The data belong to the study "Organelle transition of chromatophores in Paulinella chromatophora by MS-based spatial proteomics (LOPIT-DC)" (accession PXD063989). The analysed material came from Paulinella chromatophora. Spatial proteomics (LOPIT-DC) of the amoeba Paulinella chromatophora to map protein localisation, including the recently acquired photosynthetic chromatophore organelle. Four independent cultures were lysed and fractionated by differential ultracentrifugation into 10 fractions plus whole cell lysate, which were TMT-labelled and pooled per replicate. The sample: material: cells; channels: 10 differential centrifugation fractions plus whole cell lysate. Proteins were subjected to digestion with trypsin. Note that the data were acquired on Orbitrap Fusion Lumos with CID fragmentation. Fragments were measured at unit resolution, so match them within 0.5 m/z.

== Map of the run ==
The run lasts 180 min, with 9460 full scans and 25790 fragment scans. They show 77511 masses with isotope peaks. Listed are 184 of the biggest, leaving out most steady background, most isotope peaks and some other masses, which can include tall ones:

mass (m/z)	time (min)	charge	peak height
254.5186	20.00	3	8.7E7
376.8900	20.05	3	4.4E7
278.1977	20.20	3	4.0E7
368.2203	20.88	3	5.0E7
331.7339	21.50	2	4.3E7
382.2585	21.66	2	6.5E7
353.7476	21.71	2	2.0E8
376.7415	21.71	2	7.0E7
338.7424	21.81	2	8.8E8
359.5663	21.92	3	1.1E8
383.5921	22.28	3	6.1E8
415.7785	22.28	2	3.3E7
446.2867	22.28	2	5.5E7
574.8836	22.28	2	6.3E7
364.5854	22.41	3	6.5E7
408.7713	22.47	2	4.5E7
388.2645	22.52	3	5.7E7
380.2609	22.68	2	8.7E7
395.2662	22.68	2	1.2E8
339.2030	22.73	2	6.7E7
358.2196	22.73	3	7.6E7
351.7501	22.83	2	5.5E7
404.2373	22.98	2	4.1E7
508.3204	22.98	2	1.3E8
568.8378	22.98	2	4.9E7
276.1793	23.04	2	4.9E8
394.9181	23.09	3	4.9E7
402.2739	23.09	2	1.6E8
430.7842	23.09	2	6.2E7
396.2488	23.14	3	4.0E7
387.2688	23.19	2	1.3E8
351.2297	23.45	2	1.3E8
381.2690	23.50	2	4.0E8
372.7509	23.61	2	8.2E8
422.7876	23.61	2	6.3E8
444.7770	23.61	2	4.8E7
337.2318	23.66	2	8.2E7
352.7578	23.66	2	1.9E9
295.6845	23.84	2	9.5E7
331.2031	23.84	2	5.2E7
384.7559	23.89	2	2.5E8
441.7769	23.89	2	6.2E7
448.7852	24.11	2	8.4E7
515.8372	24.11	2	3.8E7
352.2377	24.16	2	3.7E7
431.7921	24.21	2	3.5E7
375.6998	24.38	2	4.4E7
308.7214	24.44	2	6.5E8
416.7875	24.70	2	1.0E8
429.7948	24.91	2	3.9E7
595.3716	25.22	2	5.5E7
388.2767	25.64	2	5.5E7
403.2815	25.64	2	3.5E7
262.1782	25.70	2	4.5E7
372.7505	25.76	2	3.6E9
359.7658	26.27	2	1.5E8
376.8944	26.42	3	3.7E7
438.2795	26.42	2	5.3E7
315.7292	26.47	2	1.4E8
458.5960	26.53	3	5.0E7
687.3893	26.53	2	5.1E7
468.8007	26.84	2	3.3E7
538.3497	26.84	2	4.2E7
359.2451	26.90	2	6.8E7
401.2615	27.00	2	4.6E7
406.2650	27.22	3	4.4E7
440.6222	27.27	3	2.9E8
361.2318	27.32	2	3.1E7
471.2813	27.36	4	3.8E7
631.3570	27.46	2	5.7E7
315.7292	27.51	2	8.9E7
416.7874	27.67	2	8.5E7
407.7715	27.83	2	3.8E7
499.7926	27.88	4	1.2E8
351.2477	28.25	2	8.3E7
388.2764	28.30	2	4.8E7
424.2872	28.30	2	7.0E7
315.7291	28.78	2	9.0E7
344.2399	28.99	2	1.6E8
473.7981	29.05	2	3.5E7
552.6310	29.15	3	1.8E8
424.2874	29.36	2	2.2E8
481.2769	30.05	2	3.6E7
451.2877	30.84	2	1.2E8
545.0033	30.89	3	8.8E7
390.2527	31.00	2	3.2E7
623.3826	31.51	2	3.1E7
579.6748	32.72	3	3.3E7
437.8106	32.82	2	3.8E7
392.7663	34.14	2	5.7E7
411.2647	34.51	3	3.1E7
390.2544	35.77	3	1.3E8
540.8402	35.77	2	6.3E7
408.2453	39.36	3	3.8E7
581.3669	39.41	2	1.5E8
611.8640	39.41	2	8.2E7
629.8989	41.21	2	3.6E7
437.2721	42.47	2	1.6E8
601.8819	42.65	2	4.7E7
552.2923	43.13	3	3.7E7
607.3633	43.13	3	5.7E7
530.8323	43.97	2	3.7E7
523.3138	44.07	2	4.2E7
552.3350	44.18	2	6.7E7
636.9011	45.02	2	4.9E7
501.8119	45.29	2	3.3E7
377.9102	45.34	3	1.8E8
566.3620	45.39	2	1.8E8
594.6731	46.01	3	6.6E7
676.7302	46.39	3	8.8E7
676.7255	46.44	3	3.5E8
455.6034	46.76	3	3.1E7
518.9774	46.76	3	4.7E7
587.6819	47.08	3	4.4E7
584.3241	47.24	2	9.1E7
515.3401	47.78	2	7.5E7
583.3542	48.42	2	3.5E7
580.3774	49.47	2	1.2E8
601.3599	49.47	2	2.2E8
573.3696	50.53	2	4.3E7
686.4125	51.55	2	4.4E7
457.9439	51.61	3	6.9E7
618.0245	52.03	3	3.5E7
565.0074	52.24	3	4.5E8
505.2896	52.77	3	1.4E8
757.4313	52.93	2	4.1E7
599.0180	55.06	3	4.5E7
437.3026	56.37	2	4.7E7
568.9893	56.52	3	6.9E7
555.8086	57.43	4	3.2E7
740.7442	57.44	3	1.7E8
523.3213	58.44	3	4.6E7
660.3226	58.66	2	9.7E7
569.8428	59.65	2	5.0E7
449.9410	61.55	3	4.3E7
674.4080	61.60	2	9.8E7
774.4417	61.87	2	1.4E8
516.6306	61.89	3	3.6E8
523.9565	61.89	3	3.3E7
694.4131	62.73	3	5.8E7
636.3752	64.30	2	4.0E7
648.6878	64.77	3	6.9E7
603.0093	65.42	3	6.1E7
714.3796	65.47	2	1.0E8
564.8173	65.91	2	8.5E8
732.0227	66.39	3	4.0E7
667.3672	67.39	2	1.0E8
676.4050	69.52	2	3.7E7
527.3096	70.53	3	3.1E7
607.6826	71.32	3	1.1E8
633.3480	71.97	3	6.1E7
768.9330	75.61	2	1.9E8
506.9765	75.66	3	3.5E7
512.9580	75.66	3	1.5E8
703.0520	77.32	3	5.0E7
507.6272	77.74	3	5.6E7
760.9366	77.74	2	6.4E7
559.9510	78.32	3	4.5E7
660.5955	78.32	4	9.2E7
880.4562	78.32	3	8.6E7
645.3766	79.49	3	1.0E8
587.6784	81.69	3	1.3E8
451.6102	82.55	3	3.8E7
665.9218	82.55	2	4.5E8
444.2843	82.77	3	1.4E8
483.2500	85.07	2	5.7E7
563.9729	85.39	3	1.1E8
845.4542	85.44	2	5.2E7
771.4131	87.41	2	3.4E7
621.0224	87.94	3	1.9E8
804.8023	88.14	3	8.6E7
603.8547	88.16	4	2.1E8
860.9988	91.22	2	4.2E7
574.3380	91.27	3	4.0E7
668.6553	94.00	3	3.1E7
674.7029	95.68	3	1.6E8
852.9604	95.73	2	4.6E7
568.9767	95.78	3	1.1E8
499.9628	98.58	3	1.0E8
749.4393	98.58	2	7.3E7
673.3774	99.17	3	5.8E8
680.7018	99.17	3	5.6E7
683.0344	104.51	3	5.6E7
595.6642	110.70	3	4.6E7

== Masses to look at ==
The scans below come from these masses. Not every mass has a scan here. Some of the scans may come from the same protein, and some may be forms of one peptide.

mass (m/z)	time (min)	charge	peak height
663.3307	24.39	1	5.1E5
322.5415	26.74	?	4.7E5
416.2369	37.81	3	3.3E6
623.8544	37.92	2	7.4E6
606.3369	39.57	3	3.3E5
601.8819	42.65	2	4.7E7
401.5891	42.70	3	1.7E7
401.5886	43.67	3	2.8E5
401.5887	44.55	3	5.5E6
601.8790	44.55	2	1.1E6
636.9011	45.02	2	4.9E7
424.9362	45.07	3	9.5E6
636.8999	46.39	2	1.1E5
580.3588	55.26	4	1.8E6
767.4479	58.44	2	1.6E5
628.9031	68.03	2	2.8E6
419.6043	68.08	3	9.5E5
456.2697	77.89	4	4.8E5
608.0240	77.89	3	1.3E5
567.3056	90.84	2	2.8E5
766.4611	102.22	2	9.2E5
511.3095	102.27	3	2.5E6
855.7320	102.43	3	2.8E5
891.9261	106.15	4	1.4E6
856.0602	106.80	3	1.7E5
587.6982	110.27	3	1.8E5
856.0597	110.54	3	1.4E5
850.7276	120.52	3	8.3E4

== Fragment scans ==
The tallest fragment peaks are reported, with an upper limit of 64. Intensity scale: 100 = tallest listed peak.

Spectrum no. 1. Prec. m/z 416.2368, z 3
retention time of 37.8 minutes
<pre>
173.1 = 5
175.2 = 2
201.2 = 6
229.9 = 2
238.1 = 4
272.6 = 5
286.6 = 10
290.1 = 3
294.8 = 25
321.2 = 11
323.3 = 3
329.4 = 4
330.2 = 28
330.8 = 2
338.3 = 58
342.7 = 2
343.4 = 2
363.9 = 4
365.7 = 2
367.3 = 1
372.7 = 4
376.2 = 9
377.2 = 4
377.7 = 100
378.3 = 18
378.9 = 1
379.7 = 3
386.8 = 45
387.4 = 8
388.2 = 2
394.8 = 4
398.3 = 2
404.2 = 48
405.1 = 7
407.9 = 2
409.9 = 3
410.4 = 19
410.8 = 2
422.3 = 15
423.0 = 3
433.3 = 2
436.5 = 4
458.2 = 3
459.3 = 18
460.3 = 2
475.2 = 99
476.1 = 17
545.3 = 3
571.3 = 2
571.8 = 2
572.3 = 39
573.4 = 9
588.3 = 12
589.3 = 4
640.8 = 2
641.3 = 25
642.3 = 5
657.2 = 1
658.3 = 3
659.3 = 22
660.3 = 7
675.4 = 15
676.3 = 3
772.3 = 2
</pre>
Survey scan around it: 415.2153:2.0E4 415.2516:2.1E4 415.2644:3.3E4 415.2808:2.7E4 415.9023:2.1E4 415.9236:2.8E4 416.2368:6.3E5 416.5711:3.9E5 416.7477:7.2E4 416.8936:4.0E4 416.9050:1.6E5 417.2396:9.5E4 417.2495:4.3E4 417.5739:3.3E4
Possible peptides:
1. [TMT6plex]-ASAISIANDR (99%)
Ion assignments: [(377.7, "b6-H2O^2"), (475.2, "y4"), (338.3, "y6^2"), (404.2, "y3"), (386.8, "b6^2"), (572.3, "b4"), (330.2, "b5^2"), (294.8, "y5^2"), (641.3, "b5-H2O"), (659.3, "b5"), (410.4, "precursor-H2O^3"), (459.3, "b3"), (476.1, "y4 isotope"), (675.4, "y6"), (422.3, "b7^2"), (588.3, "y5"), (321.2, "b5-H2O^2"), (573.4, "b4 isotope"), (405.1, "y3 isotope"), (660.3, "b5 isotope"), (642.3, "b5-H2O isotope"), (394.8, "y7^2"), (238.1, "y4^2"), (589.3, "y5 isotope"), (658.3, "y6-NH3"), (676.3, "y6 isotope"), (290.1, "y2"), (458.2, "y4-NH3"), (460.3, "b3 isotope")]

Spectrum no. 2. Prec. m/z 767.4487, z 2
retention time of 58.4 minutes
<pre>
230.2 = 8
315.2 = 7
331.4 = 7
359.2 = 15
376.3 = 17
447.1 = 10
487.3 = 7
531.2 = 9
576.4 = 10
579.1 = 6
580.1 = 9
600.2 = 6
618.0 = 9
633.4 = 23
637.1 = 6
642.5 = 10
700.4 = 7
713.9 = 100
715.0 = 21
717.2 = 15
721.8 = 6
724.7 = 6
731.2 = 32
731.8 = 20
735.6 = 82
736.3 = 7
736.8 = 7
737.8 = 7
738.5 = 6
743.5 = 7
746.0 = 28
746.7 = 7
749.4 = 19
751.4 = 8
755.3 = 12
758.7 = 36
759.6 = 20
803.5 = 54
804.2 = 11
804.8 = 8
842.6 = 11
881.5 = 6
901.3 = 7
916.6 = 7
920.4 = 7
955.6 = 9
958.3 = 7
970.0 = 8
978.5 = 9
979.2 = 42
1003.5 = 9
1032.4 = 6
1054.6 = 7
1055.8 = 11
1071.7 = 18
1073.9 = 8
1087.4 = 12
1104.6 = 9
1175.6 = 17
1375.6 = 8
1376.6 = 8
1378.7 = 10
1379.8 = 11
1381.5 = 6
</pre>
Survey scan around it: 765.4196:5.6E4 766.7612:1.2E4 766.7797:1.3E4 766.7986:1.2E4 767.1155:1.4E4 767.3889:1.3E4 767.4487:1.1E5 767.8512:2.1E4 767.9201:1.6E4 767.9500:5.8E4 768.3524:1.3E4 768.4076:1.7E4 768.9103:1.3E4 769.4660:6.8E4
Possible peptides:
1. [TMT6plex]-EATSLGLGEAK[TMT6plex] (99%)
Ion assignments: [(803.5, "y6"), (758.7, "precursor-H2O^2"), (731.2, "b5"), (633.4, "y4"), (376.3, "y1"), (1175.6, "y10"), (359.2, "b1"), (576.4, "y3"), (447.1, "y2"), (1003.5, "y8"), (531.2, "b3"), (1104.6, "y9"), (916.6, "y7"), (958.3, "b8"), (600.2, "b4-H2O")]

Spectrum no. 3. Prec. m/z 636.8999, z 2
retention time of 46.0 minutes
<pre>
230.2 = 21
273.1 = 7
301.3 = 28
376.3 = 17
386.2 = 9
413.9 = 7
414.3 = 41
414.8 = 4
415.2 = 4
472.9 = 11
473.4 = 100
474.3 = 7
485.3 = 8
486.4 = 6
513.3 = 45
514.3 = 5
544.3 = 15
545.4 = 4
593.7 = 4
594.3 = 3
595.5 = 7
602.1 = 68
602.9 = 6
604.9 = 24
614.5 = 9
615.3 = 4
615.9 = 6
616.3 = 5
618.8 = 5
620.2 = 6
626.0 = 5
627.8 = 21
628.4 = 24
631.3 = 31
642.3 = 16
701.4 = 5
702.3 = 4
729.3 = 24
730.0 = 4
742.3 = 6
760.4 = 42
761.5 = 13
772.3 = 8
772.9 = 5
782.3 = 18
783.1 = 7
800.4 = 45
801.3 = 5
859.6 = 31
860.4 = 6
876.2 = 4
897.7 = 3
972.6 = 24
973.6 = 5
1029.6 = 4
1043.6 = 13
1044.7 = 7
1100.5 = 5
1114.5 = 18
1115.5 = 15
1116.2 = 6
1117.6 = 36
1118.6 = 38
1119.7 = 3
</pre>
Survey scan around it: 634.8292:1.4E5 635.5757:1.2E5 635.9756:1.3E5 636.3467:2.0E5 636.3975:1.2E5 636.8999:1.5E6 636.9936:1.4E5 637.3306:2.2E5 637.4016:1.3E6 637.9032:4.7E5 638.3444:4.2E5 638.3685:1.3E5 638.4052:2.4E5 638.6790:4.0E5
Possible peptides:
1. [TMT6plex]-ALVESAPK[TMT6plex] (99%)
Ion assignments: [(473.4, "y2"), (800.4, "b6"), (513.3, "b3"), (760.4, "y5"), (414.3, "b2"), (631.3, "y4"), (859.6, "y6"), (301.3, "b1"), (972.6, "y7"), (729.3, "b5"), (627.8, "precursor-H2O^2"), (782.3, "b6-H2O"), (376.3, "y1"), (642.3, "b4"), (544.3, "y3"), (761.5, "y5 isotope"), (386.2, "a2"), (485.3, "a3"), (474.3, "y2 isotope"), (273.1, "a1"), (783.1, "b6-H2O isotope"), (742.3, "y5-H2O"), (860.4, "y6 isotope"), (514.3, "b3 isotope"), (801.3, "b6 isotope"), (973.6, "y7 isotope"), (701.4, "a5"), (545.4, "y3 isotope")]

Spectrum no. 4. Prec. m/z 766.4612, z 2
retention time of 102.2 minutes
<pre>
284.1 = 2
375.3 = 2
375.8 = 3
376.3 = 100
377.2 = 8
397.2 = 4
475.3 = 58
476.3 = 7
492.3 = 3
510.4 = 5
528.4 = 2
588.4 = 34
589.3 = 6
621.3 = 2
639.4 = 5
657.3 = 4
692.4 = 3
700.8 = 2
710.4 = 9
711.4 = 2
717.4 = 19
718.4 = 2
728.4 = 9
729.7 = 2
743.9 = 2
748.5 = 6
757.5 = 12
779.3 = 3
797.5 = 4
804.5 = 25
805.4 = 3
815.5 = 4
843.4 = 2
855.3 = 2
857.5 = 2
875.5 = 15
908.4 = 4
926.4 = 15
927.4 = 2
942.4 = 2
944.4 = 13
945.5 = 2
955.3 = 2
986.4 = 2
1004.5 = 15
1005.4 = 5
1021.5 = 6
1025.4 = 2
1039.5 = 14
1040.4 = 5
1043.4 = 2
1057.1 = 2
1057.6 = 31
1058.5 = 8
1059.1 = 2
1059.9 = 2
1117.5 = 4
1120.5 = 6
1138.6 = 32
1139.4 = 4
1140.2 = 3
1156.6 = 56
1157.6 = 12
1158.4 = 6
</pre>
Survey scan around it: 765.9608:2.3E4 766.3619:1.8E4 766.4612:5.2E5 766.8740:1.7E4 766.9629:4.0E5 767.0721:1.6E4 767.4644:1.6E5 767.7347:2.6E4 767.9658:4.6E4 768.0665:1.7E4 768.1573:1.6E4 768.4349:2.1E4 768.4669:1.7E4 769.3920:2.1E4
Possible peptides:
1. TLSLLEASELVK[TMT6plex] (99%)
Ion assignments: [(376.3, "y1"), (475.3, "y2"), (1156.6, "b11"), (588.4, "y3"), (1138.6, "b11-H2O"), (1057.6, "b10"), (804.5, "y5"), (717.4, "y4"), (875.5, "y6"), (926.4, "b9-H2O"), (1004.5, "y7"), (1039.5, "b10-H2O"), (944.4, "b9"), (757.5, "precursor-H2O^2"), (1157.6, "b11 isotope"), (728.4, "b7"), (710.4, "b7-H2O"), (1058.5, "b10 isotope"), (377.2, "y1 isotope"), (476.3, "y2 isotope"), (589.3, "y3 isotope"), (1005.4, "y7 isotope"), (510.4, "b5-H2O"), (639.4, "b6-H2O"), (1040.4, "b10-H2O isotope"), (797.5, "b8-H2O"), (657.3, "b6"), (1139.4, "b11-H2O isotope"), (1117.5, "y8"), (397.2, "b4-H2O"), (815.5, "b8"), (805.4, "y5 isotope"), (945.5, "b9 isotope"), (528.4, "b5"), (711.4, "b7-H2O isotope"), (857.5, "y6-H2O"), (718.4, "y4 isotope"), (284.1, "b3-H2O")]

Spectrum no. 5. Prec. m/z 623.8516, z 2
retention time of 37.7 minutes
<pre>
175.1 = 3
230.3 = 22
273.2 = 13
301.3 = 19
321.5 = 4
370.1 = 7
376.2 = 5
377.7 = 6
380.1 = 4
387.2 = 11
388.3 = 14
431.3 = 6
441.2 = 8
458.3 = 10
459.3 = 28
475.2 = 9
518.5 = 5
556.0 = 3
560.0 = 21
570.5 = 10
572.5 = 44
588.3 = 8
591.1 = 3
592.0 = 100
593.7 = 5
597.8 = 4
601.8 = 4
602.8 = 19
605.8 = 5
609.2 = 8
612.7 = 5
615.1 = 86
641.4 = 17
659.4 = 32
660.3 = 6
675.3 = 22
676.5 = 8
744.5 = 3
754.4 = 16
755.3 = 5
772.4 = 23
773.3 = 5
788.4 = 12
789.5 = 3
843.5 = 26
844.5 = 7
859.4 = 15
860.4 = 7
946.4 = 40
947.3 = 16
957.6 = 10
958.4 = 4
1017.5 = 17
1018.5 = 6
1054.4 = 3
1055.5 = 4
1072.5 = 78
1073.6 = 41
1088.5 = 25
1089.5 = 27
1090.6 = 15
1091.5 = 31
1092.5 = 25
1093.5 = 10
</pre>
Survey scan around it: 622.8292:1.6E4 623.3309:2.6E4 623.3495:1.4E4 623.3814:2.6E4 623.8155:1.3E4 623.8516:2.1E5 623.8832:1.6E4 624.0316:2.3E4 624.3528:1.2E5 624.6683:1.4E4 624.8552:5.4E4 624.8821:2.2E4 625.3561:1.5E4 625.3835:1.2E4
The same neutral mass as scan 1, in a different charge state and at about the same time. Recurring here: scan 1's b3, b4, b5, y4, y5 and y6.
Possible peptides:
1. [TMT6plex]-ASAISIANDR (99%)
Ion assignments: [(615.1, "precursor-H2O^2"), (1072.5, "b9"), (572.5, "b4"), (1073.6, "b9 isotope"), (946.4, "y9"), (659.4, "b5"), (459.3, "b3"), (843.5, "b7"), (772.4, "b6"), (675.3, "y6"), (301.3, "b1"), (641.4, "b5-H2O"), (947.3, "y9 isotope"), (754.4, "b6-H2O"), (859.4, "y8"), (388.3, "b2"), (273.2, "a1"), (788.4, "y7"), (387.2, "y3-NH3"), (458.3, "y4-NH3"), (957.6, "b8"), (475.2, "y4"), (441.2, "b3-H2O"), (588.3, "y5"), (676.5, "y6 isotope"), (844.5, "b7 isotope"), (370.1, "b2-H2O"), (860.4, "y8 isotope"), (660.3, "b5 isotope"), (431.3, "a3"), (755.3, "b6-H2O isotope"), (773.3, "b6 isotope"), (958.4, "b8 isotope"), (1055.5, "b9-NH3"), (1054.4, "b9-H2O"), (744.5, "a6"), (175.1, "y1"), (789.5, "y7 isotope")]

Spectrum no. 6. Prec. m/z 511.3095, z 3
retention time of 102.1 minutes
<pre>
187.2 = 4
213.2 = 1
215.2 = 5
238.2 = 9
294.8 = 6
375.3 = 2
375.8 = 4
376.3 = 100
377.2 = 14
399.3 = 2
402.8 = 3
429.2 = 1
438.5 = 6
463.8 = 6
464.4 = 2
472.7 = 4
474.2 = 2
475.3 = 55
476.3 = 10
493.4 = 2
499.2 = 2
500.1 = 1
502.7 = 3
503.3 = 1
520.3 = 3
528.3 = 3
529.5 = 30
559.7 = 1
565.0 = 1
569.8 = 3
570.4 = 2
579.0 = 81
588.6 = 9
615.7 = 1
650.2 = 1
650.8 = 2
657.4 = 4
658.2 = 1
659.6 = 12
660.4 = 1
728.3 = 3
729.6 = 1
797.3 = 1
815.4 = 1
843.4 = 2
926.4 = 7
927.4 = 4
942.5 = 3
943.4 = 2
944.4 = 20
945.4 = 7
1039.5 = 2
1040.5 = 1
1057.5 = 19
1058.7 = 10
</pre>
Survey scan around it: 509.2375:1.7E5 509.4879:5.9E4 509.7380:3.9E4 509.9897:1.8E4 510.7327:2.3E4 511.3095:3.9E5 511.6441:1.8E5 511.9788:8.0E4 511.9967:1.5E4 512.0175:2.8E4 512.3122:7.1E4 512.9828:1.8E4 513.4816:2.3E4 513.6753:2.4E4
The same neutral mass as scan 4, in a different charge state and at about the same time. Recurring here: that scan's b5, b6, b7, b9, b10, y1, y2 and y3.
Possible peptides:
1. TLSLLEASELVK[TMT6plex] (99%)
Ion assignments: [(376.3, "y1"), (579.0, "b11^2"), (475.3, "y2"), (529.5, "b10^2"), (944.4, "b9"), (1057.5, "b10"), (377.2, "y1 isotope"), (659.6, "y10^2"), (476.3, "y2 isotope"), (588.6, "y3"), (238.2, "y2^2"), (926.4, "b9-H2O"), (945.4, "b9 isotope"), (463.8, "b9-H2O^2"), (294.8, "y3^2"), (438.5, "y6^2"), (215.2, "b2"), (657.4, "b6"), (187.2, "a2"), (472.7, "b9^2"), (927.4, "b9-H2O isotope"), (569.8, "b11-H2O^2"), (528.3, "b5"), (402.8, "y5^2"), (728.3, "b7"), (520.3, "b10-H2O^2"), (502.7, "y7^2"), (658.2, "b6 isotope")]

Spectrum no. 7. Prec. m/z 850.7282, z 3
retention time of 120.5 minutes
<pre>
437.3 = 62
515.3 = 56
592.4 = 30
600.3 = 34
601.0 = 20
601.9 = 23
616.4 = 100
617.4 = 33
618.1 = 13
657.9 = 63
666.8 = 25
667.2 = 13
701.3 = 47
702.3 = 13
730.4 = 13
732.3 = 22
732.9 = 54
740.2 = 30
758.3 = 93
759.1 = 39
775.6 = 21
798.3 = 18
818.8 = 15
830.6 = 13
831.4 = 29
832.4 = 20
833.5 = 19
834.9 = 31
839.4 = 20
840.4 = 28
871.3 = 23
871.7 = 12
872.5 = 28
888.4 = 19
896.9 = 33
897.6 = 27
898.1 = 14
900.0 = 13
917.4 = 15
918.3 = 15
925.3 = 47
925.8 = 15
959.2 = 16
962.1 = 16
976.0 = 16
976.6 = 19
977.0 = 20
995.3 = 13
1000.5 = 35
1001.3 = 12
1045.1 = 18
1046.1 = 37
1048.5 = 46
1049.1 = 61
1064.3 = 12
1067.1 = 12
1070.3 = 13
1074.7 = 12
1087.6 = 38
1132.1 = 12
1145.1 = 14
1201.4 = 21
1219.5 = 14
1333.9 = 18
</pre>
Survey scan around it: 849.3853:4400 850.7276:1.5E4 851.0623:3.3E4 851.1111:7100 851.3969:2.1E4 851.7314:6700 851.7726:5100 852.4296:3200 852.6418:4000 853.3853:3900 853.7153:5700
Possible peptides:
1. [TMT6plex]-N[Deamidated]GITPGDC[Carbamidomethyl]SSLMSEIGTYFDR (95%)
Ion assignments: [(616.4, "b4"), (758.3, "y6"), (437.3, "y3"), (515.3, "b3"), (925.3, "b16^2"), (701.3, "y5"), (1048.5, "b18-H2O^2"), (759.1, "y6 isotope"), (1087.6, "y9"), (1000.5, "y8"), (600.3, "y4"), (896.9, "b15^2"), (617.4, "b4 isotope"), (831.4, "b14-H2O^2"), (840.4, "b14^2"), (666.8, "b11^2 or y11^2"), (732.3, "b12^2"), (976.0, "b17^2"), (1219.5, "b10"), (702.3, "y5 isotope"), (1001.3, "y8 isotope")]

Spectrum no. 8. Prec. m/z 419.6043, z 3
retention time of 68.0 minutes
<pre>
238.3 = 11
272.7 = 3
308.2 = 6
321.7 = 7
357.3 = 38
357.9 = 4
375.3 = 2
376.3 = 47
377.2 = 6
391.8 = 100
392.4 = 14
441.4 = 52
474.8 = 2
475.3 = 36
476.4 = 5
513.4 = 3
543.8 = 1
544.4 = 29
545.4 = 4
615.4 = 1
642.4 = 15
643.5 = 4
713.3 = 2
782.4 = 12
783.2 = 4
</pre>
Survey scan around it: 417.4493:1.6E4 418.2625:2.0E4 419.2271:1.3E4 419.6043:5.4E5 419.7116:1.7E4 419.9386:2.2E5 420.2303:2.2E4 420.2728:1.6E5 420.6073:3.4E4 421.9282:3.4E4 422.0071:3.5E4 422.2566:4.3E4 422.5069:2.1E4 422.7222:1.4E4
Possible peptides:
1. [TMT6plex]-ALVEAAPK[TMT6plex] (98%)
Ion assignments: [(441.4, "b7^2"), (376.3, "y1"), (357.3, "b5^2"), (544.4, "y3"), (642.4, "b4"), (321.7, "b4^2"), (377.2, "y1 isotope"), (308.2, "y4^2"), (643.5, "b4 isotope"), (545.4, "y3 isotope"), (272.7, "y3^2"), (513.4, "b3"), (615.4, "y4")]

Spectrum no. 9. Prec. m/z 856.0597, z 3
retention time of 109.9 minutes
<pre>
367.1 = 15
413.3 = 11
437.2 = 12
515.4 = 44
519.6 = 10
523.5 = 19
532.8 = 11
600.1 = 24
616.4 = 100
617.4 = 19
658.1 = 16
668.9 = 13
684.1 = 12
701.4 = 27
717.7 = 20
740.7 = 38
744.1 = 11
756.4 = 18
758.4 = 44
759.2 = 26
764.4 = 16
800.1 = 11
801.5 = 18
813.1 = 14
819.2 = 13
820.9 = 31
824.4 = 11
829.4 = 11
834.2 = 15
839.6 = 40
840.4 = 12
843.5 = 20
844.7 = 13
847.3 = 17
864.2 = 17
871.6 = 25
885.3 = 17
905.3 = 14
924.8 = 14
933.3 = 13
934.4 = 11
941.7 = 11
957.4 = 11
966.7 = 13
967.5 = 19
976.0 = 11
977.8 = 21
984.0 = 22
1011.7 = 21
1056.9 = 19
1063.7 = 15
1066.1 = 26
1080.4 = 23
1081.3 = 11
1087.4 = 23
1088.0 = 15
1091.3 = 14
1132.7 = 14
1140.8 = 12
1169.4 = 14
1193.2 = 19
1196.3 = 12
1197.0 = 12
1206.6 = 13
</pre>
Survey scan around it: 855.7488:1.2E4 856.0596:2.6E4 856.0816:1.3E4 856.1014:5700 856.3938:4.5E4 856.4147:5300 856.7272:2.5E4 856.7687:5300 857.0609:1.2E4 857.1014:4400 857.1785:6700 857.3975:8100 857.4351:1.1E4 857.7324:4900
Against scan 7, this peptide measures about 15.99 Da heavier. Shared peaks include that scan's b3, b4, y3, y5 and y6. Moved by the same mass, divided by the ion's charge: that scan's b12^2 to 740.7, b17^2 to 984.0.
Possible peptides:
1. [TMT6plex]-N[Deamidated]GITPGDC[Carbamidomethyl]SSLM[Oxidation]SEIGTYFDR (95%)
Ion assignments: [(616.4, "b4"), (758.4, "y6"), (515.4, "b3"), (839.6, "b14-H2O^2"), (740.7, "b12^2"), (701.4, "y5"), (871.6, "y7"), (984.0, "b17^2"), (617.4, "b4 isotope"), (437.2, "y3"), (976.0, "y17^2")]

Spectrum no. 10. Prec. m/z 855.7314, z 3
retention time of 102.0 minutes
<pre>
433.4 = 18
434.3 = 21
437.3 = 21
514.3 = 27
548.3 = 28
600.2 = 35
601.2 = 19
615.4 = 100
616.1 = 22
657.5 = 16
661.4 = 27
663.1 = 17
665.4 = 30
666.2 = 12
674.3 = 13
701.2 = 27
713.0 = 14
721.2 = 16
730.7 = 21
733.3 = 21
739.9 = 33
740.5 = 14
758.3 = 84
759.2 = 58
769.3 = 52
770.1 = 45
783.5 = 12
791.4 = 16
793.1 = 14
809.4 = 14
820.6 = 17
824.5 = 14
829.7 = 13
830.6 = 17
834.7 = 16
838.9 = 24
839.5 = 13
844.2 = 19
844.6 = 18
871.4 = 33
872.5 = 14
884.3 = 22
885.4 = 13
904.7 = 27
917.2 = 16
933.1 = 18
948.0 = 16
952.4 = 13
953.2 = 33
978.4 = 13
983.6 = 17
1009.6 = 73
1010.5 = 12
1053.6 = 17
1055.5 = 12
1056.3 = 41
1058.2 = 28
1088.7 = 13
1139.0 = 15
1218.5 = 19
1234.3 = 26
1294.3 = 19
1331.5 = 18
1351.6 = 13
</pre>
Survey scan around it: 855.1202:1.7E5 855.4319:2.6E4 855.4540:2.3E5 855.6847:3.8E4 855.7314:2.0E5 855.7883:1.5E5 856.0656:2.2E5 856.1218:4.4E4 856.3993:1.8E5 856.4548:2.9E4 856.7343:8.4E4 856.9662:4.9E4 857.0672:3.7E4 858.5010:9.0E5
Against scan 9, this peptide measures about 0.98 Da lighter. Shared peaks include scan 9's b17^2, y3, y5, y6 and y7.
Possible peptides:
1. [TMT6plex]-NGITPGDC[Carbamidomethyl]SSLM[Oxidation]SEIGTYFDR (98%)
Ion assignments: [(615.4, "b4"), (758.3, "y6"), (769.3, "b6"), (600.2, "y4"), (871.4, "y7"), (739.9, "b12^2"), (904.7, "b15^2"), (701.2, "y5"), (514.3, "b3"), (838.9, "b14-H2O^2"), (884.3, "b7"), (437.3, "y3"), (1218.5, "b10"), (933.1, "b16^2"), (1331.5, "b11"), (983.6, "b17^2"), (872.5, "y7 isotope"), (674.3, "y11^2"), (885.4, "b7 isotope"), (783.5, "b13^2")]

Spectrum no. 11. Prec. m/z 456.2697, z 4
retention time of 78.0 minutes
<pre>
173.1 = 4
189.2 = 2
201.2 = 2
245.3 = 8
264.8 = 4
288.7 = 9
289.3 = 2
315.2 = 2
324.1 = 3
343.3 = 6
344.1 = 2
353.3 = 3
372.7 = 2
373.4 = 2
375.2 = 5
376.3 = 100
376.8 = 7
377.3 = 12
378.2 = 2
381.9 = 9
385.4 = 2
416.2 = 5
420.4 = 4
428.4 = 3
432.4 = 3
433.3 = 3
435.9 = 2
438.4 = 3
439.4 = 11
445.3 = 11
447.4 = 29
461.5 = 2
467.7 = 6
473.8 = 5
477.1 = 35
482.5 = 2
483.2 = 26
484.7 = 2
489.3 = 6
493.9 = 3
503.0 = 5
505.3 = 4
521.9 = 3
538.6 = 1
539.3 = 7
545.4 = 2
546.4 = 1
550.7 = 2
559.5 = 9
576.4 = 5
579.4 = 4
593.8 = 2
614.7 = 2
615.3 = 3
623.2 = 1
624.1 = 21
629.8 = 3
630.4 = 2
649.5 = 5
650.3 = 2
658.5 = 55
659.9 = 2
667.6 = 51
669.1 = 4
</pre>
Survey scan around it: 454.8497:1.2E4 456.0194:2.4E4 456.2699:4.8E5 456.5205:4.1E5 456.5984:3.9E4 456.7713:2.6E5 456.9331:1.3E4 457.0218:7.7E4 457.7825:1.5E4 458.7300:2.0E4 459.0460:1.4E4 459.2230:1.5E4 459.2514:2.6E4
Possible peptides:
1. STK[TMT6plex]TDEILESLK[TMT6plex] (99%)
Ion assignments: [(376.3, "y1"), (658.5, "b10-H2O^2"), (667.6, "b10^2"), (624.1, "b9^2"), (559.5, "b8^2"), (288.7, "y3^2"), (381.9, "b5^2"), (489.3, "y2"), (576.4, "y3"), (503.0, "b7^2"), (189.2, "b2")]

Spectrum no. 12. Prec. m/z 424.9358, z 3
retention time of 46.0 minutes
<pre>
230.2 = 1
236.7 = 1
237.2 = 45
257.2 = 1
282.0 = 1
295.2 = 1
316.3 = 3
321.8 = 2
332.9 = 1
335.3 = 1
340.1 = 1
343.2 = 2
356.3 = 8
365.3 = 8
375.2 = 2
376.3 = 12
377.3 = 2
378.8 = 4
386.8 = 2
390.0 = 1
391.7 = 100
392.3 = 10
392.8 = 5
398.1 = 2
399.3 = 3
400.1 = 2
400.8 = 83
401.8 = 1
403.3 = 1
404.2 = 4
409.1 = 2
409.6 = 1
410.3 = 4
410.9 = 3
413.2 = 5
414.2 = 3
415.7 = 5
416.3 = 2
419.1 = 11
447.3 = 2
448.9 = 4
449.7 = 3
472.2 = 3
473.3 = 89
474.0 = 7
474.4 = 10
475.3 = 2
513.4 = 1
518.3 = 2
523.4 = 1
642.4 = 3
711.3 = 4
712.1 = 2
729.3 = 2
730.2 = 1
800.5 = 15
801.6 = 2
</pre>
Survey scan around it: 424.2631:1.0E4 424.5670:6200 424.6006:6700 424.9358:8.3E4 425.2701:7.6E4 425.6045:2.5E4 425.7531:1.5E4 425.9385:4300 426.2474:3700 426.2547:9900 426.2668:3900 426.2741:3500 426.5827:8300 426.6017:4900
Same neutral mass as scan 3, in a different charge state and at about the same time. The peaks in common include scan 3's b4, b5, b6, y1 and y2.
Possible peptides:
1. [TMT6plex]-ALVESAPK[TMT6plex] (99%)
Ion assignments: [(391.7, "b6-H2O^2"), (473.3, "y2"), (400.8, "b6^2"), (237.2, "y2^2"), (800.5, "b6"), (376.3, "y1"), (419.1, "precursor-H2O^3"), (356.3, "b5-H2O^2"), (365.3, "b5^2"), (642.4, "b4"), (316.3, "y4^2"), (729.3, "b5"), (377.3, "y1 isotope"), (321.8, "b4^2"), (801.6, "b6 isotope"), (730.2, "b5 isotope")]

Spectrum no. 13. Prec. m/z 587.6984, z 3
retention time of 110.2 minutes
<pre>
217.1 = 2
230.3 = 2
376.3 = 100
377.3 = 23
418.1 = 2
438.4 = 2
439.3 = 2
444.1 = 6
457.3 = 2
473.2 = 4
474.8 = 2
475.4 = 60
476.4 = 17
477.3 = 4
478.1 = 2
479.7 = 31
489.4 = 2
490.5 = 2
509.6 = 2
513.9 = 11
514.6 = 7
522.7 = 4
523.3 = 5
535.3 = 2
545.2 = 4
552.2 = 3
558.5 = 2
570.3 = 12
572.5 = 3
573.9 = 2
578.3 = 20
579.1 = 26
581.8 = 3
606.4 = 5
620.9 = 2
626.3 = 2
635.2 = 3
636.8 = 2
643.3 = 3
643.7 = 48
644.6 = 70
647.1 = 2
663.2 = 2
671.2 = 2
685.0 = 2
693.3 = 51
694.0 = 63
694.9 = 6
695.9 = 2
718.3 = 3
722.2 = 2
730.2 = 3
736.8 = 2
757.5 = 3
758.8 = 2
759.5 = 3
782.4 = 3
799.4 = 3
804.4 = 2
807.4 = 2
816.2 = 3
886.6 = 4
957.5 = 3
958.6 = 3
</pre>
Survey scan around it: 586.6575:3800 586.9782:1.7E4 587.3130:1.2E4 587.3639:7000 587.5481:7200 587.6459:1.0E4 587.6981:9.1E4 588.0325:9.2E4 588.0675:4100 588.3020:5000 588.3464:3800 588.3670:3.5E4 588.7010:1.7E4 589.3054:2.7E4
Relative to scan 4, this peptide measures about 229.17 Da heavier. Recurring here: that scan's y1 and y2. Moved by the same mass: scan 4's b5 to 757.5, b6 to 886.6.
Possible peptides:
1. [TMT6plex]-TLSLLEASELVK[TMT6plex] (99%)
Ion assignments: [(376.3, "y1"), (475.4, "y2"), (693.3, "b11^2"), (643.7, "b10^2"), (479.7, "b7^2"), (377.3, "y1 isotope"), (578.3, "b9-H2O^2"), (476.4, "y2 isotope"), (570.3, "y3-H2O"), (513.9, "b8-H2O^2"), (886.6, "b6"), (757.5, "b5"), (438.4, "y6^2")]

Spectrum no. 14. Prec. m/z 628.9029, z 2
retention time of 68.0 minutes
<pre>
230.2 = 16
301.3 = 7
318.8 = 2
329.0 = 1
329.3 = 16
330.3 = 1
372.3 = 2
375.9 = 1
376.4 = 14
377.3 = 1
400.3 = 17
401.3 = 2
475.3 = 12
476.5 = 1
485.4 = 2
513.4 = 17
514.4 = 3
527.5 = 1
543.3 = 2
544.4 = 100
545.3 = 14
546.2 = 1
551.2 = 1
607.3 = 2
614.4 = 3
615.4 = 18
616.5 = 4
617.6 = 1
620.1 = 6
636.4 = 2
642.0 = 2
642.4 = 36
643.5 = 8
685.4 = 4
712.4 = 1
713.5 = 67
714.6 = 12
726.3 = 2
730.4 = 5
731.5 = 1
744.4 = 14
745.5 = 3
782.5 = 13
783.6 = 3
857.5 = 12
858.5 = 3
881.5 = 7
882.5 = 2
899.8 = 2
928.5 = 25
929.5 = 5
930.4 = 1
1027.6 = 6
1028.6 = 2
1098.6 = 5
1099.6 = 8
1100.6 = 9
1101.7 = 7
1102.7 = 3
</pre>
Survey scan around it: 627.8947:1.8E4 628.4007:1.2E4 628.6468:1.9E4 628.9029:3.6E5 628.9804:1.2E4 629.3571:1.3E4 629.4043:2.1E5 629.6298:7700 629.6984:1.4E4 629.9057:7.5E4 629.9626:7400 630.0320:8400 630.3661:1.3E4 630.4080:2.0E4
The same neutral mass as scan 8, at another charge and at about the same time. The peaks in common include that scan's b3, b4, y1, y3 and y4.
Possible peptides:
1. [TMT6plex]-ALVEAAPK[TMT6plex] (75%)
2. [TMT6plex]-AVLEAAPK[TMT6plex] (10%)
3. [TMT6plex]-ALVEAPAK[TMT6plex] (5%)
Ion assignments (first sequence): [(544.4, "y3"), (713.5, "b5"), (642.4, "b4"), (615.4, "y4"), (513.4, "b3"), (545.3, "y3 isotope"), (744.4, "y5"), (376.4, "y1"), (714.6, "b5 isotope"), (643.5, "b4 isotope"), (301.3, "b1"), (881.5, "b7"), (620.1, "precursor-H2O^2"), (616.5, "y4 isotope"), (685.4, "a5"), (745.5, "y5 isotope"), (614.4, "a4"), (514.4, "b3 isotope"), (485.4, "a3"), (882.5, "b7 isotope"), (377.3, "y1 isotope")]

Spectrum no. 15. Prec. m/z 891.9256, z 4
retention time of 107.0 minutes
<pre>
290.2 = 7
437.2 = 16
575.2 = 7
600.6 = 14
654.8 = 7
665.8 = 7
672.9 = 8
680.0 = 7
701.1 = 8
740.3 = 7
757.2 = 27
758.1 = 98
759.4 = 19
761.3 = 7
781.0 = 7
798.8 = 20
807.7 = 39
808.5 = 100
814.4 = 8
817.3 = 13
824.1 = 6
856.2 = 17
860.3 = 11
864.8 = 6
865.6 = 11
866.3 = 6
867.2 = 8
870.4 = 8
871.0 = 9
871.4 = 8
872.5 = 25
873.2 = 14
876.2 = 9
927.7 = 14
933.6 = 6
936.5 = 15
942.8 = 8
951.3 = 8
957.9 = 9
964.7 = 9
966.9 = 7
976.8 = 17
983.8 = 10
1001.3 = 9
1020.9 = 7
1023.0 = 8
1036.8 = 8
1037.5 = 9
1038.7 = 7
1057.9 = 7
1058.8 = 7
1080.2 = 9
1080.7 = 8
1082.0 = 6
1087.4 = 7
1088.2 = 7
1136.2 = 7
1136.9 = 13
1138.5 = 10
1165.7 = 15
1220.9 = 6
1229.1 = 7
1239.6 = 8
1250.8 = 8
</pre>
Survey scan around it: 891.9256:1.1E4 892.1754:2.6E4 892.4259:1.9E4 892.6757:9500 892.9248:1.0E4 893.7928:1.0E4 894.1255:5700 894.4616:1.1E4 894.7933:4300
Against scan 10, this peptide measures about 999.50 Da heavier. Recurring here: that scan's y3 and y4. Shifted by that mass, divided by the ion's charge: that scan's b12^2 to 1239.6 (b22^2 here).
Possible peptides:
1. [TMT6plex]-ASAISIANDRN[Deamidated]GITPGDC[Carbamidomethyl]SSLM[Oxidation]SEIGTYFDR (65%)
2. [TMT6plex]-ASAISIAN[Deamidated]DRNGITPGDC[Carbamidomethyl]SSLM[Oxidation]SEIGTYFDR (5%)
Ion assignments (first sequence): [(437.2, "y3"), (600.6, "y4"), (927.7, "y16^2"), (957.9, "b8"), (876.2, "b16-H2O^2"), (942.8, "b17^2"), (870.4, "y23^3"), (1239.6, "b22^2"), (290.2, "y2"), (933.6, "b17-H2O^2")]

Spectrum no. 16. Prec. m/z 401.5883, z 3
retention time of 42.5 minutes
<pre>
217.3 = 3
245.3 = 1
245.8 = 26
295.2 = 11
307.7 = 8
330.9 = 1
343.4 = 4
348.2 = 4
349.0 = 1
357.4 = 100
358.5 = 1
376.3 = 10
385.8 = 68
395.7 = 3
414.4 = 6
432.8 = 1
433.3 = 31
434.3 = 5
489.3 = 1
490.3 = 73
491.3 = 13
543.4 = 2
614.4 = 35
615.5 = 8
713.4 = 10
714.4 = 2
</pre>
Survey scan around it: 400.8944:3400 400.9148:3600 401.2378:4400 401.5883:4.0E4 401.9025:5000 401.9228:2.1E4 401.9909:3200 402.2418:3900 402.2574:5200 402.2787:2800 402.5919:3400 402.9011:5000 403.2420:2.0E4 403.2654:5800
Possible peptides:
1. [TMT6plex]-AIEAVGGK[TMT6plex] (99%)
Ion assignments: [(357.4, "b5^2"), (490.3, "y3"), (385.8, "b6^2"), (614.4, "b4"), (433.3, "y2"), (245.8, "y3^2"), (491.3, "y3 isotope"), (295.2, "y4^2"), (713.4, "b5"), (376.3, "y1"), (615.5, "b4 isotope"), (307.7, "b4^2"), (414.4, "b2"), (434.3, "y2 isotope"), (348.2, "b5-H2O^2"), (217.3, "y2^2"), (714.4, "b5 isotope"), (543.4, "b3")]

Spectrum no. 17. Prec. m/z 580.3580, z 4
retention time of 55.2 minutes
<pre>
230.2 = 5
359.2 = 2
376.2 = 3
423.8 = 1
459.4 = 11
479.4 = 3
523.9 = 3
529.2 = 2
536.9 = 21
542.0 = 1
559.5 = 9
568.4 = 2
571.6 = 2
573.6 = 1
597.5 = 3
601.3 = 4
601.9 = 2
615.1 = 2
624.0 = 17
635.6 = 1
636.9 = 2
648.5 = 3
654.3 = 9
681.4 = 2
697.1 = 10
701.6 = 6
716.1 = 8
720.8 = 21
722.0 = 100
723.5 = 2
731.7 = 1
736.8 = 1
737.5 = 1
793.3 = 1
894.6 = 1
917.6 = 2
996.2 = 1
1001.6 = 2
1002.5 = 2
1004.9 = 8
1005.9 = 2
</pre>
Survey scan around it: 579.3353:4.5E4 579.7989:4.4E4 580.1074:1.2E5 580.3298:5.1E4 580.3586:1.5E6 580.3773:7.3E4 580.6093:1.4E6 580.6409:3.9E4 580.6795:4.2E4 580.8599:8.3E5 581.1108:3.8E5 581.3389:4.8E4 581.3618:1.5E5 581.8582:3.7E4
Possible peptides:
1. [TMT6plex]-EGIAK[TMT6plex]DEAEALK[TMT6plex]K[TMT6plex] (99%)
Ion assignments: [(536.9, "b6^2"), (624.0, "y7^2"), (459.4, "y4^2"), (654.3, "y12^3"), (559.5, "y6^2"), (701.6, "b9^2"), (601.3, "b7^2"), (376.2, "y1"), (597.5, "y10^3"), (523.9, "y5^2"), (479.4, "b5^2"), (681.4, "y8^2"), (615.1, "y7-H2O^2"), (636.9, "b8^2"), (359.2, "b1")]

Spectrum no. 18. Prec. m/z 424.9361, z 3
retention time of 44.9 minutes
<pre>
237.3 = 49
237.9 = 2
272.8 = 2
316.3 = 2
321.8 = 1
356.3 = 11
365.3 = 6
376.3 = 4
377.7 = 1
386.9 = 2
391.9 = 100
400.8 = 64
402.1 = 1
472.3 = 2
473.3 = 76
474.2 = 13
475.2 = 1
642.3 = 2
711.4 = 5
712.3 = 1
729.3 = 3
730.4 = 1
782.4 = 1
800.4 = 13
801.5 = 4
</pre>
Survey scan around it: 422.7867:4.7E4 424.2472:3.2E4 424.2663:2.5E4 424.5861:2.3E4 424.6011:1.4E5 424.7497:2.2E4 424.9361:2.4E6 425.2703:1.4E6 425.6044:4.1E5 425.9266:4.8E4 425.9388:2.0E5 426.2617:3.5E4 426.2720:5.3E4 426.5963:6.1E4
The same precursor as scan 12. Shared peaks include scan 12's b4, b5, b5^2, b6, b6^2, y1, y2 and y2^2.
Possible peptides:
1. [TMT6plex]-ALVESAPK[TMT6plex] (99%)
Ion assignments: [(391.9, "b6-H2O^2"), (473.3, "y2"), (400.8, "b6^2"), (237.3, "y2^2"), (800.4, "b6"), (474.2, "y2 isotope"), (356.3, "b5-H2O^2"), (365.3, "b5^2"), (711.4, "b5-H2O"), (376.3, "y1"), (801.5, "b6 isotope"), (729.3, "b5"), (642.3, "b4"), (272.8, "y3^2"), (730.4, "b5 isotope"), (712.3, "b5-H2O isotope")]

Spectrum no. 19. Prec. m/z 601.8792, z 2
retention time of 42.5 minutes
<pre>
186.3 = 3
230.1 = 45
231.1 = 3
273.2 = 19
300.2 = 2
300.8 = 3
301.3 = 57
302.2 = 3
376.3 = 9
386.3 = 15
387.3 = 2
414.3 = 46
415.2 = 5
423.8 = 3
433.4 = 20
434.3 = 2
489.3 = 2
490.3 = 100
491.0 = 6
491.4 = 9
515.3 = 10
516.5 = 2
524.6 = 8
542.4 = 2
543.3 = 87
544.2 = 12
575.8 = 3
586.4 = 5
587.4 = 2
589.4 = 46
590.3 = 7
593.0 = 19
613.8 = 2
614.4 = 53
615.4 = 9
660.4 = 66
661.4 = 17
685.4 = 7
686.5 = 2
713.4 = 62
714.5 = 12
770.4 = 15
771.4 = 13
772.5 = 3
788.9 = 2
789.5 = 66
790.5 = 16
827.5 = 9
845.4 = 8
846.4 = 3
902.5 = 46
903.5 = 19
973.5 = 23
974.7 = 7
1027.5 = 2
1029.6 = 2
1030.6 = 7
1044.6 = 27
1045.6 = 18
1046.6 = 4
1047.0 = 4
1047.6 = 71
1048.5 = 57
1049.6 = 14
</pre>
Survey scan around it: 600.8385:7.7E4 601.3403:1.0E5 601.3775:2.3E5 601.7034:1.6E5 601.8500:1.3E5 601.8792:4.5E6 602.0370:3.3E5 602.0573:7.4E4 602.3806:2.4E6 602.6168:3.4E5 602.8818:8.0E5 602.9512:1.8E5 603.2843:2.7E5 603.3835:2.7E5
Same neutral mass as scan 16, at another charge and at about the same time. The peaks in common include scan 16's b2, b3, b4, b5, y1, y2 and y3.
Possible peptides:
1. [TMT6plex]-AIEAVGGK[TMT6plex] (99%)
Ion assignments: [(490.3, "y3"), (543.3, "b3"), (789.5, "y6"), (660.4, "y5"), (713.4, "b5"), (301.3, "b1"), (614.4, "b4"), (414.3, "b2"), (902.5, "y7"), (589.4, "y4"), (433.4, "y2"), (903.5, "y7 isotope"), (593.0, "precursor-H2O^2"), (273.2, "a1"), (661.4, "y5 isotope"), (790.5, "y6 isotope"), (770.4, "b6"), (386.3, "a2 or y6-H2O^2"), (714.5, "b5 isotope"), (544.2, "b3 isotope"), (515.3, "a3"), (615.4, "b4 isotope"), (376.3, "y1"), (827.5, "b7"), (685.4, "a5"), (590.3, "y4 isotope"), (586.4, "a4"), (434.3, "y2 isotope")]

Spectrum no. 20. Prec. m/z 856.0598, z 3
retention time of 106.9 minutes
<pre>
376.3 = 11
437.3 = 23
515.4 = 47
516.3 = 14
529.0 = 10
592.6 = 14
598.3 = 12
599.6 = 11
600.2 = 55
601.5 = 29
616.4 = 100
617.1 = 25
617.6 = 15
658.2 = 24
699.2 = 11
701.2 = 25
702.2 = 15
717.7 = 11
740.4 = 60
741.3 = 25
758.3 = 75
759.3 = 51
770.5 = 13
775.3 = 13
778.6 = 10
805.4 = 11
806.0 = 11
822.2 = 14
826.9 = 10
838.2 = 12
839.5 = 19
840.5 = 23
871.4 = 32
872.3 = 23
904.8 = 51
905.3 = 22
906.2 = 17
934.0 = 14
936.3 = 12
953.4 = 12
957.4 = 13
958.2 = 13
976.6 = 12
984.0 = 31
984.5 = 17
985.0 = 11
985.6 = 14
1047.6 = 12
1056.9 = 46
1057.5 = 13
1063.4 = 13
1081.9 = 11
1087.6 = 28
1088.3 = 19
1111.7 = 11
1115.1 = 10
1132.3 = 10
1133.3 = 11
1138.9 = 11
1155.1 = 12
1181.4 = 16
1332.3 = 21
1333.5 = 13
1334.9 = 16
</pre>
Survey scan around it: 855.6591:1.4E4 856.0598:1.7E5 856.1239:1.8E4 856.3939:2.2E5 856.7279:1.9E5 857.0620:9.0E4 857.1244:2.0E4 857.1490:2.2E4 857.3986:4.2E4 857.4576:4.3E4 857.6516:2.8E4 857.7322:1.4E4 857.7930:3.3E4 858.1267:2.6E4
Same precursor as scan 9, but 3 min earlier. Shared peaks include that scan's b3, b4, b12^2, b17^2, y3, y5, y6 and y7.
Possible peptides:
1. [TMT6plex]-N[Deamidated]GITPGDC[Carbamidomethyl]SSLM[Oxidation]SEIGTYFDR (95%)
Ion assignments: [(616.4, "b4"), (758.3, "y6"), (740.4, "b12^2"), (600.2, "y4"), (904.8, "b15^2"), (515.4, "b3"), (871.4, "y7"), (984.0, "b17^2"), (601.5, "b10-H2O^2"), (1087.6, "y9"), (701.2, "y5"), (872.3, "y7 isotope"), (437.3, "y3"), (839.5, "b14-H2O^2"), (617.6, "y10^2"), (702.2, "y5 isotope"), (516.3, "b3 isotope"), (770.5, "b6"), (598.3, "b4-H2O"), (1111.7, "y20^2"), (717.7, "y12^2")]

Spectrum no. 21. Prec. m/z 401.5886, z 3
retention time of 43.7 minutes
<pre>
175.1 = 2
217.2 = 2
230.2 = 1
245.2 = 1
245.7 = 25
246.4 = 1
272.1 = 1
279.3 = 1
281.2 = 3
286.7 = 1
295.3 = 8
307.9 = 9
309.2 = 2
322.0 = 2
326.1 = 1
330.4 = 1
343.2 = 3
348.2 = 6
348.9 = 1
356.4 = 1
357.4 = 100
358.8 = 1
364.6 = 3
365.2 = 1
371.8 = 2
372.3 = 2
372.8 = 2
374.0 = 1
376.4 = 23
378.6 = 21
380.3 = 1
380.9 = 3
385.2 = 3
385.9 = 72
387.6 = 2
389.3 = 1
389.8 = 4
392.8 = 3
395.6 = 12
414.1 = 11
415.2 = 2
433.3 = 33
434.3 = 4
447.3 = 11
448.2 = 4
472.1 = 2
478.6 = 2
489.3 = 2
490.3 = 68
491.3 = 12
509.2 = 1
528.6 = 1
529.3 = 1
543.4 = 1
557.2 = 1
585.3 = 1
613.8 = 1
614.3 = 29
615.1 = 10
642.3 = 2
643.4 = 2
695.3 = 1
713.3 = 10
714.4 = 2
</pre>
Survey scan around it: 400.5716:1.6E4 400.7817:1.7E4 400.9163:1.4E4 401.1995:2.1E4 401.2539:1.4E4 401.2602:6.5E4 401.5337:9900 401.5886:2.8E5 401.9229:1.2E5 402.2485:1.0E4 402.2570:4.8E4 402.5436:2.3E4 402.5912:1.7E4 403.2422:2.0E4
Same neutral mass as scan 19, in a different charge state. The peaks in common include that scan's b4, b5, y2 and y3.
Possible peptides:
1. [TMT6plex]-AIEAVGGK[TMT6plex] (99%)
Ion assignments: [(357.4, "b5^2"), (385.9, "b6^2"), (490.3, "y3"), (433.3, "y2"), (614.3, "b4"), (245.7, "y3^2"), (491.3, "y3 isotope"), (414.1, "b7^2 or b2"), (615.1, "b4 isotope"), (713.3, "b5"), (307.9, "b4^2"), (295.3, "y4^2"), (348.2, "b5-H2O^2"), (434.3, "y2 isotope"), (714.4, "b5 isotope"), (217.2, "y2^2")]

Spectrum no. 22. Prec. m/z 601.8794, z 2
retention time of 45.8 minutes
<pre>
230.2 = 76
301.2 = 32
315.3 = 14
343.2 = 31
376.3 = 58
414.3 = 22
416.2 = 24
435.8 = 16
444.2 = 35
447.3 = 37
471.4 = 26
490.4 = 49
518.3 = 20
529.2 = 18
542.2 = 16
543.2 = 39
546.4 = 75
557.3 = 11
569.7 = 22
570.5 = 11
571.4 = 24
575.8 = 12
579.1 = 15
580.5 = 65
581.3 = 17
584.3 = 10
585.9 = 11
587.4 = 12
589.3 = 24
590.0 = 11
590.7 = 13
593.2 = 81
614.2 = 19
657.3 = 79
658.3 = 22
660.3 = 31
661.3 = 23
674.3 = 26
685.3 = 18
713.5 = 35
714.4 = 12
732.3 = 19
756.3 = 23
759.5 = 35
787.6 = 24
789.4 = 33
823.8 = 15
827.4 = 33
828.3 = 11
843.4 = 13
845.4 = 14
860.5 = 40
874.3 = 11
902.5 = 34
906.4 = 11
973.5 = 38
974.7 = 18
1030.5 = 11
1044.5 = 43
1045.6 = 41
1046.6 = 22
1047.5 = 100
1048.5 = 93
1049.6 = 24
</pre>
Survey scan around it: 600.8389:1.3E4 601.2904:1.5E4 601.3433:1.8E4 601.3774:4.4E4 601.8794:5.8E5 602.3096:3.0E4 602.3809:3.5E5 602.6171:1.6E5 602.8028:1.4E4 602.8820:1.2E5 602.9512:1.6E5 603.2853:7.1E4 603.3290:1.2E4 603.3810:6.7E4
Same neutral mass as scan 21, at another charge, but 2 min later. Recurring here: that scan's b4, b5 and y3.
Possible peptides:
1. [TMT6plex]-AIEAVGGK[TMT6plex] (98%)
Ion assignments: [(593.2, "precursor-H2O^2"), (376.3, "y1"), (490.4, "y3"), (543.2, "b3"), (713.5, "b5"), (902.5, "y7"), (827.4, "b7"), (789.4, "y6"), (301.2, "b1"), (660.3, "y5"), (416.2, "y2-NH3"), (589.3, "y4"), (414.3, "b2"), (614.2, "b4"), (714.4, "b5 isotope"), (828.3, "b7 isotope")]

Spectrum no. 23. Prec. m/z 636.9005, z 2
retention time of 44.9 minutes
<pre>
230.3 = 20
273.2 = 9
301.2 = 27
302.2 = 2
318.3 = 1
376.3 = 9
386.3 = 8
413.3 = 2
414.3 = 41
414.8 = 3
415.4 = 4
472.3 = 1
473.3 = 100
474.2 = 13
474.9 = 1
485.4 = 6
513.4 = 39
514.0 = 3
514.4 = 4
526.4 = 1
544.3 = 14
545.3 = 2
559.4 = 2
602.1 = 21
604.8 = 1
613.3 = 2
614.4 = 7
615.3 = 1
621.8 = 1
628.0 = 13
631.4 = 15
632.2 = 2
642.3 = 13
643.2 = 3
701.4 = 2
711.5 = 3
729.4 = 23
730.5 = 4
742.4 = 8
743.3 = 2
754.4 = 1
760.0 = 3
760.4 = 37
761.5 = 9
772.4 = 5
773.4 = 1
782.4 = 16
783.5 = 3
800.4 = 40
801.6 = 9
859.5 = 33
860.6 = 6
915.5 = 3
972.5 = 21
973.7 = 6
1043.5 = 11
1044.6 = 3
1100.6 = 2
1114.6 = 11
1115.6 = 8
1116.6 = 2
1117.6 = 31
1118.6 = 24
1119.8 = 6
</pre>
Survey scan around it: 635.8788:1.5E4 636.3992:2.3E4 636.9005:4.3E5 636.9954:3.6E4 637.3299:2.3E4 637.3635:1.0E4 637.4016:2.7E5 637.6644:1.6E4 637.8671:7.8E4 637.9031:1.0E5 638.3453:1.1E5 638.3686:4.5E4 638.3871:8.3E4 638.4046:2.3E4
Same neutral mass as scan 18, in a different charge state and at about the same time. Shared peaks include that scan's b4, b5, b6, y1 and y2.
Possible peptides:
1. [TMT6plex]-ALVESAPK[TMT6plex] (99%)
Ion assignments: [(473.3, "y2"), (414.3, "b2"), (800.4, "b6"), (513.4, "b3"), (760.4, "y5"), (859.5, "y6"), (301.2, "b1"), (729.4, "b5"), (972.5, "y7"), (782.4, "b6-H2O"), (631.4, "y4"), (544.3, "y3"), (628.0, "precursor-H2O^2"), (642.3, "b4"), (474.2, "y2 isotope"), (376.3, "y1"), (273.2, "a1"), (801.6, "b6 isotope"), (761.5, "y5 isotope"), (386.3, "a2"), (742.4, "y5-H2O"), (485.4, "a3"), (860.6, "y6 isotope"), (973.7, "y7 isotope"), (772.4, "a6"), (730.5, "b5 isotope"), (643.2, "b4 isotope"), (711.5, "b5-H2O"), (783.5, "b6-H2O isotope"), (613.3, "y4-H2O"), (545.3, "y3 isotope"), (632.2, "y4 isotope"), (526.4, "y3-H2O")]

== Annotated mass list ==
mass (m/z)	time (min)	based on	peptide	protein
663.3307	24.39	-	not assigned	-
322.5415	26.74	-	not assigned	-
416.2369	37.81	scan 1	[TMT6plex]-ASAISIANDR	cpcB
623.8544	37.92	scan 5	[TMT6plex]-ASAISIANDR	cpcB
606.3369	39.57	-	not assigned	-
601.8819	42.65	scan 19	[TMT6plex]-AIEAVGGK[TMT6plex]	rpl12
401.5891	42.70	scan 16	[TMT6plex]-AIEAVGGK[TMT6plex]	rpl12
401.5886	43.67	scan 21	[TMT6plex]-AIEAVGGK[TMT6plex]	rpl12
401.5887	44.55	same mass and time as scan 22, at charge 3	[TMT6plex]-AIEAVGGK[TMT6plex]	rpl12
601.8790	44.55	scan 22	[TMT6plex]-AIEAVGGK[TMT6plex]	rpl12
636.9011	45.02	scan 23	[TMT6plex]-ALVESAPK[TMT6plex]	rpl12
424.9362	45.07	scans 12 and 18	[TMT6plex]-ALVESAPK[TMT6plex]	rpl12
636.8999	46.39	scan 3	[TMT6plex]-ALVESAPK[TMT6plex]	rpl12
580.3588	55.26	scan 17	[TMT6plex]-EGIAK[TMT6plex]DEAEALK[TMT6plex]K[TMT6plex]	rpl12
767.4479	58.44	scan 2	[TMT6plex]-EATSLGLGEAK[TMT6plex]	rpl12
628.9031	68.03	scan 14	[TMT6plex]-ALVEAAPK[TMT6plex] (uncertain)	a variant or close relative of rpl12, if the peptide is right
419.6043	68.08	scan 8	[TMT6plex]-ALVEAAPK[TMT6plex]	a variant or close relative of rpl12
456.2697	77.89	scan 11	STK[TMT6plex]TDEILESLK[TMT6plex]	rpl12
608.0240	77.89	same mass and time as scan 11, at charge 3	STK[TMT6plex]TDEILESLK[TMT6plex]	rpl12
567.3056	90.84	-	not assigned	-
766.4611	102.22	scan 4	TLSLLEASELVK[TMT6plex]	rpl12
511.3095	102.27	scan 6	TLSLLEASELVK[TMT6plex]	rpl12
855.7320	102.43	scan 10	[TMT6plex]-NGITPGDC[Carbamidomethyl]SSLM[Oxidation]SEIGTYFDR	cpcB
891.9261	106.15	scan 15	[TMT6plex]-ASAISIANDRN[Deamidated]GITPGDC[Carbamidomethyl]SSLM[Oxidation]SEIGTYFDR (uncertain)	cpcB, if the peptide is right
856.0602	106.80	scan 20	[TMT6plex]-N[Deamidated]GITPGDC[Carbamidomethyl]SSLM[Oxidation]SEIGTYFDR	cpcB
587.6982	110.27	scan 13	[TMT6plex]-TLSLLEASELVK[TMT6plex]	rpl12
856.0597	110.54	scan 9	[TMT6plex]-N[Deamidated]GITPGDC[Carbamidomethyl]SSLM[Oxidation]SEIGTYFDR	cpcB
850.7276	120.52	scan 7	[TMT6plex]-N[Deamidated]GITPGDC[Carbamidomethyl]SSLMSEIGTYFDR	cpcB

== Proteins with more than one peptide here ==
- Scans 1, 5, 7, 9, 10 and 20: 2 peptides of Phycocyanin beta subunit (cpcB, B1X534, Paulinella chromatophora). These scans cover residues 136-166 of its 172 residues. Scan 15 may belong here too.
- Scans 2, 3, 4, 6, 8, 11, 12, 13, 16, 17, 18, 19, 21, 22 and 23: 7 peptides of 50S ribosomal protein L7/L12 (rpl12, B1X4C6, Paulinella chromatophora) or of its close relatives. Scan 14 may belong here too.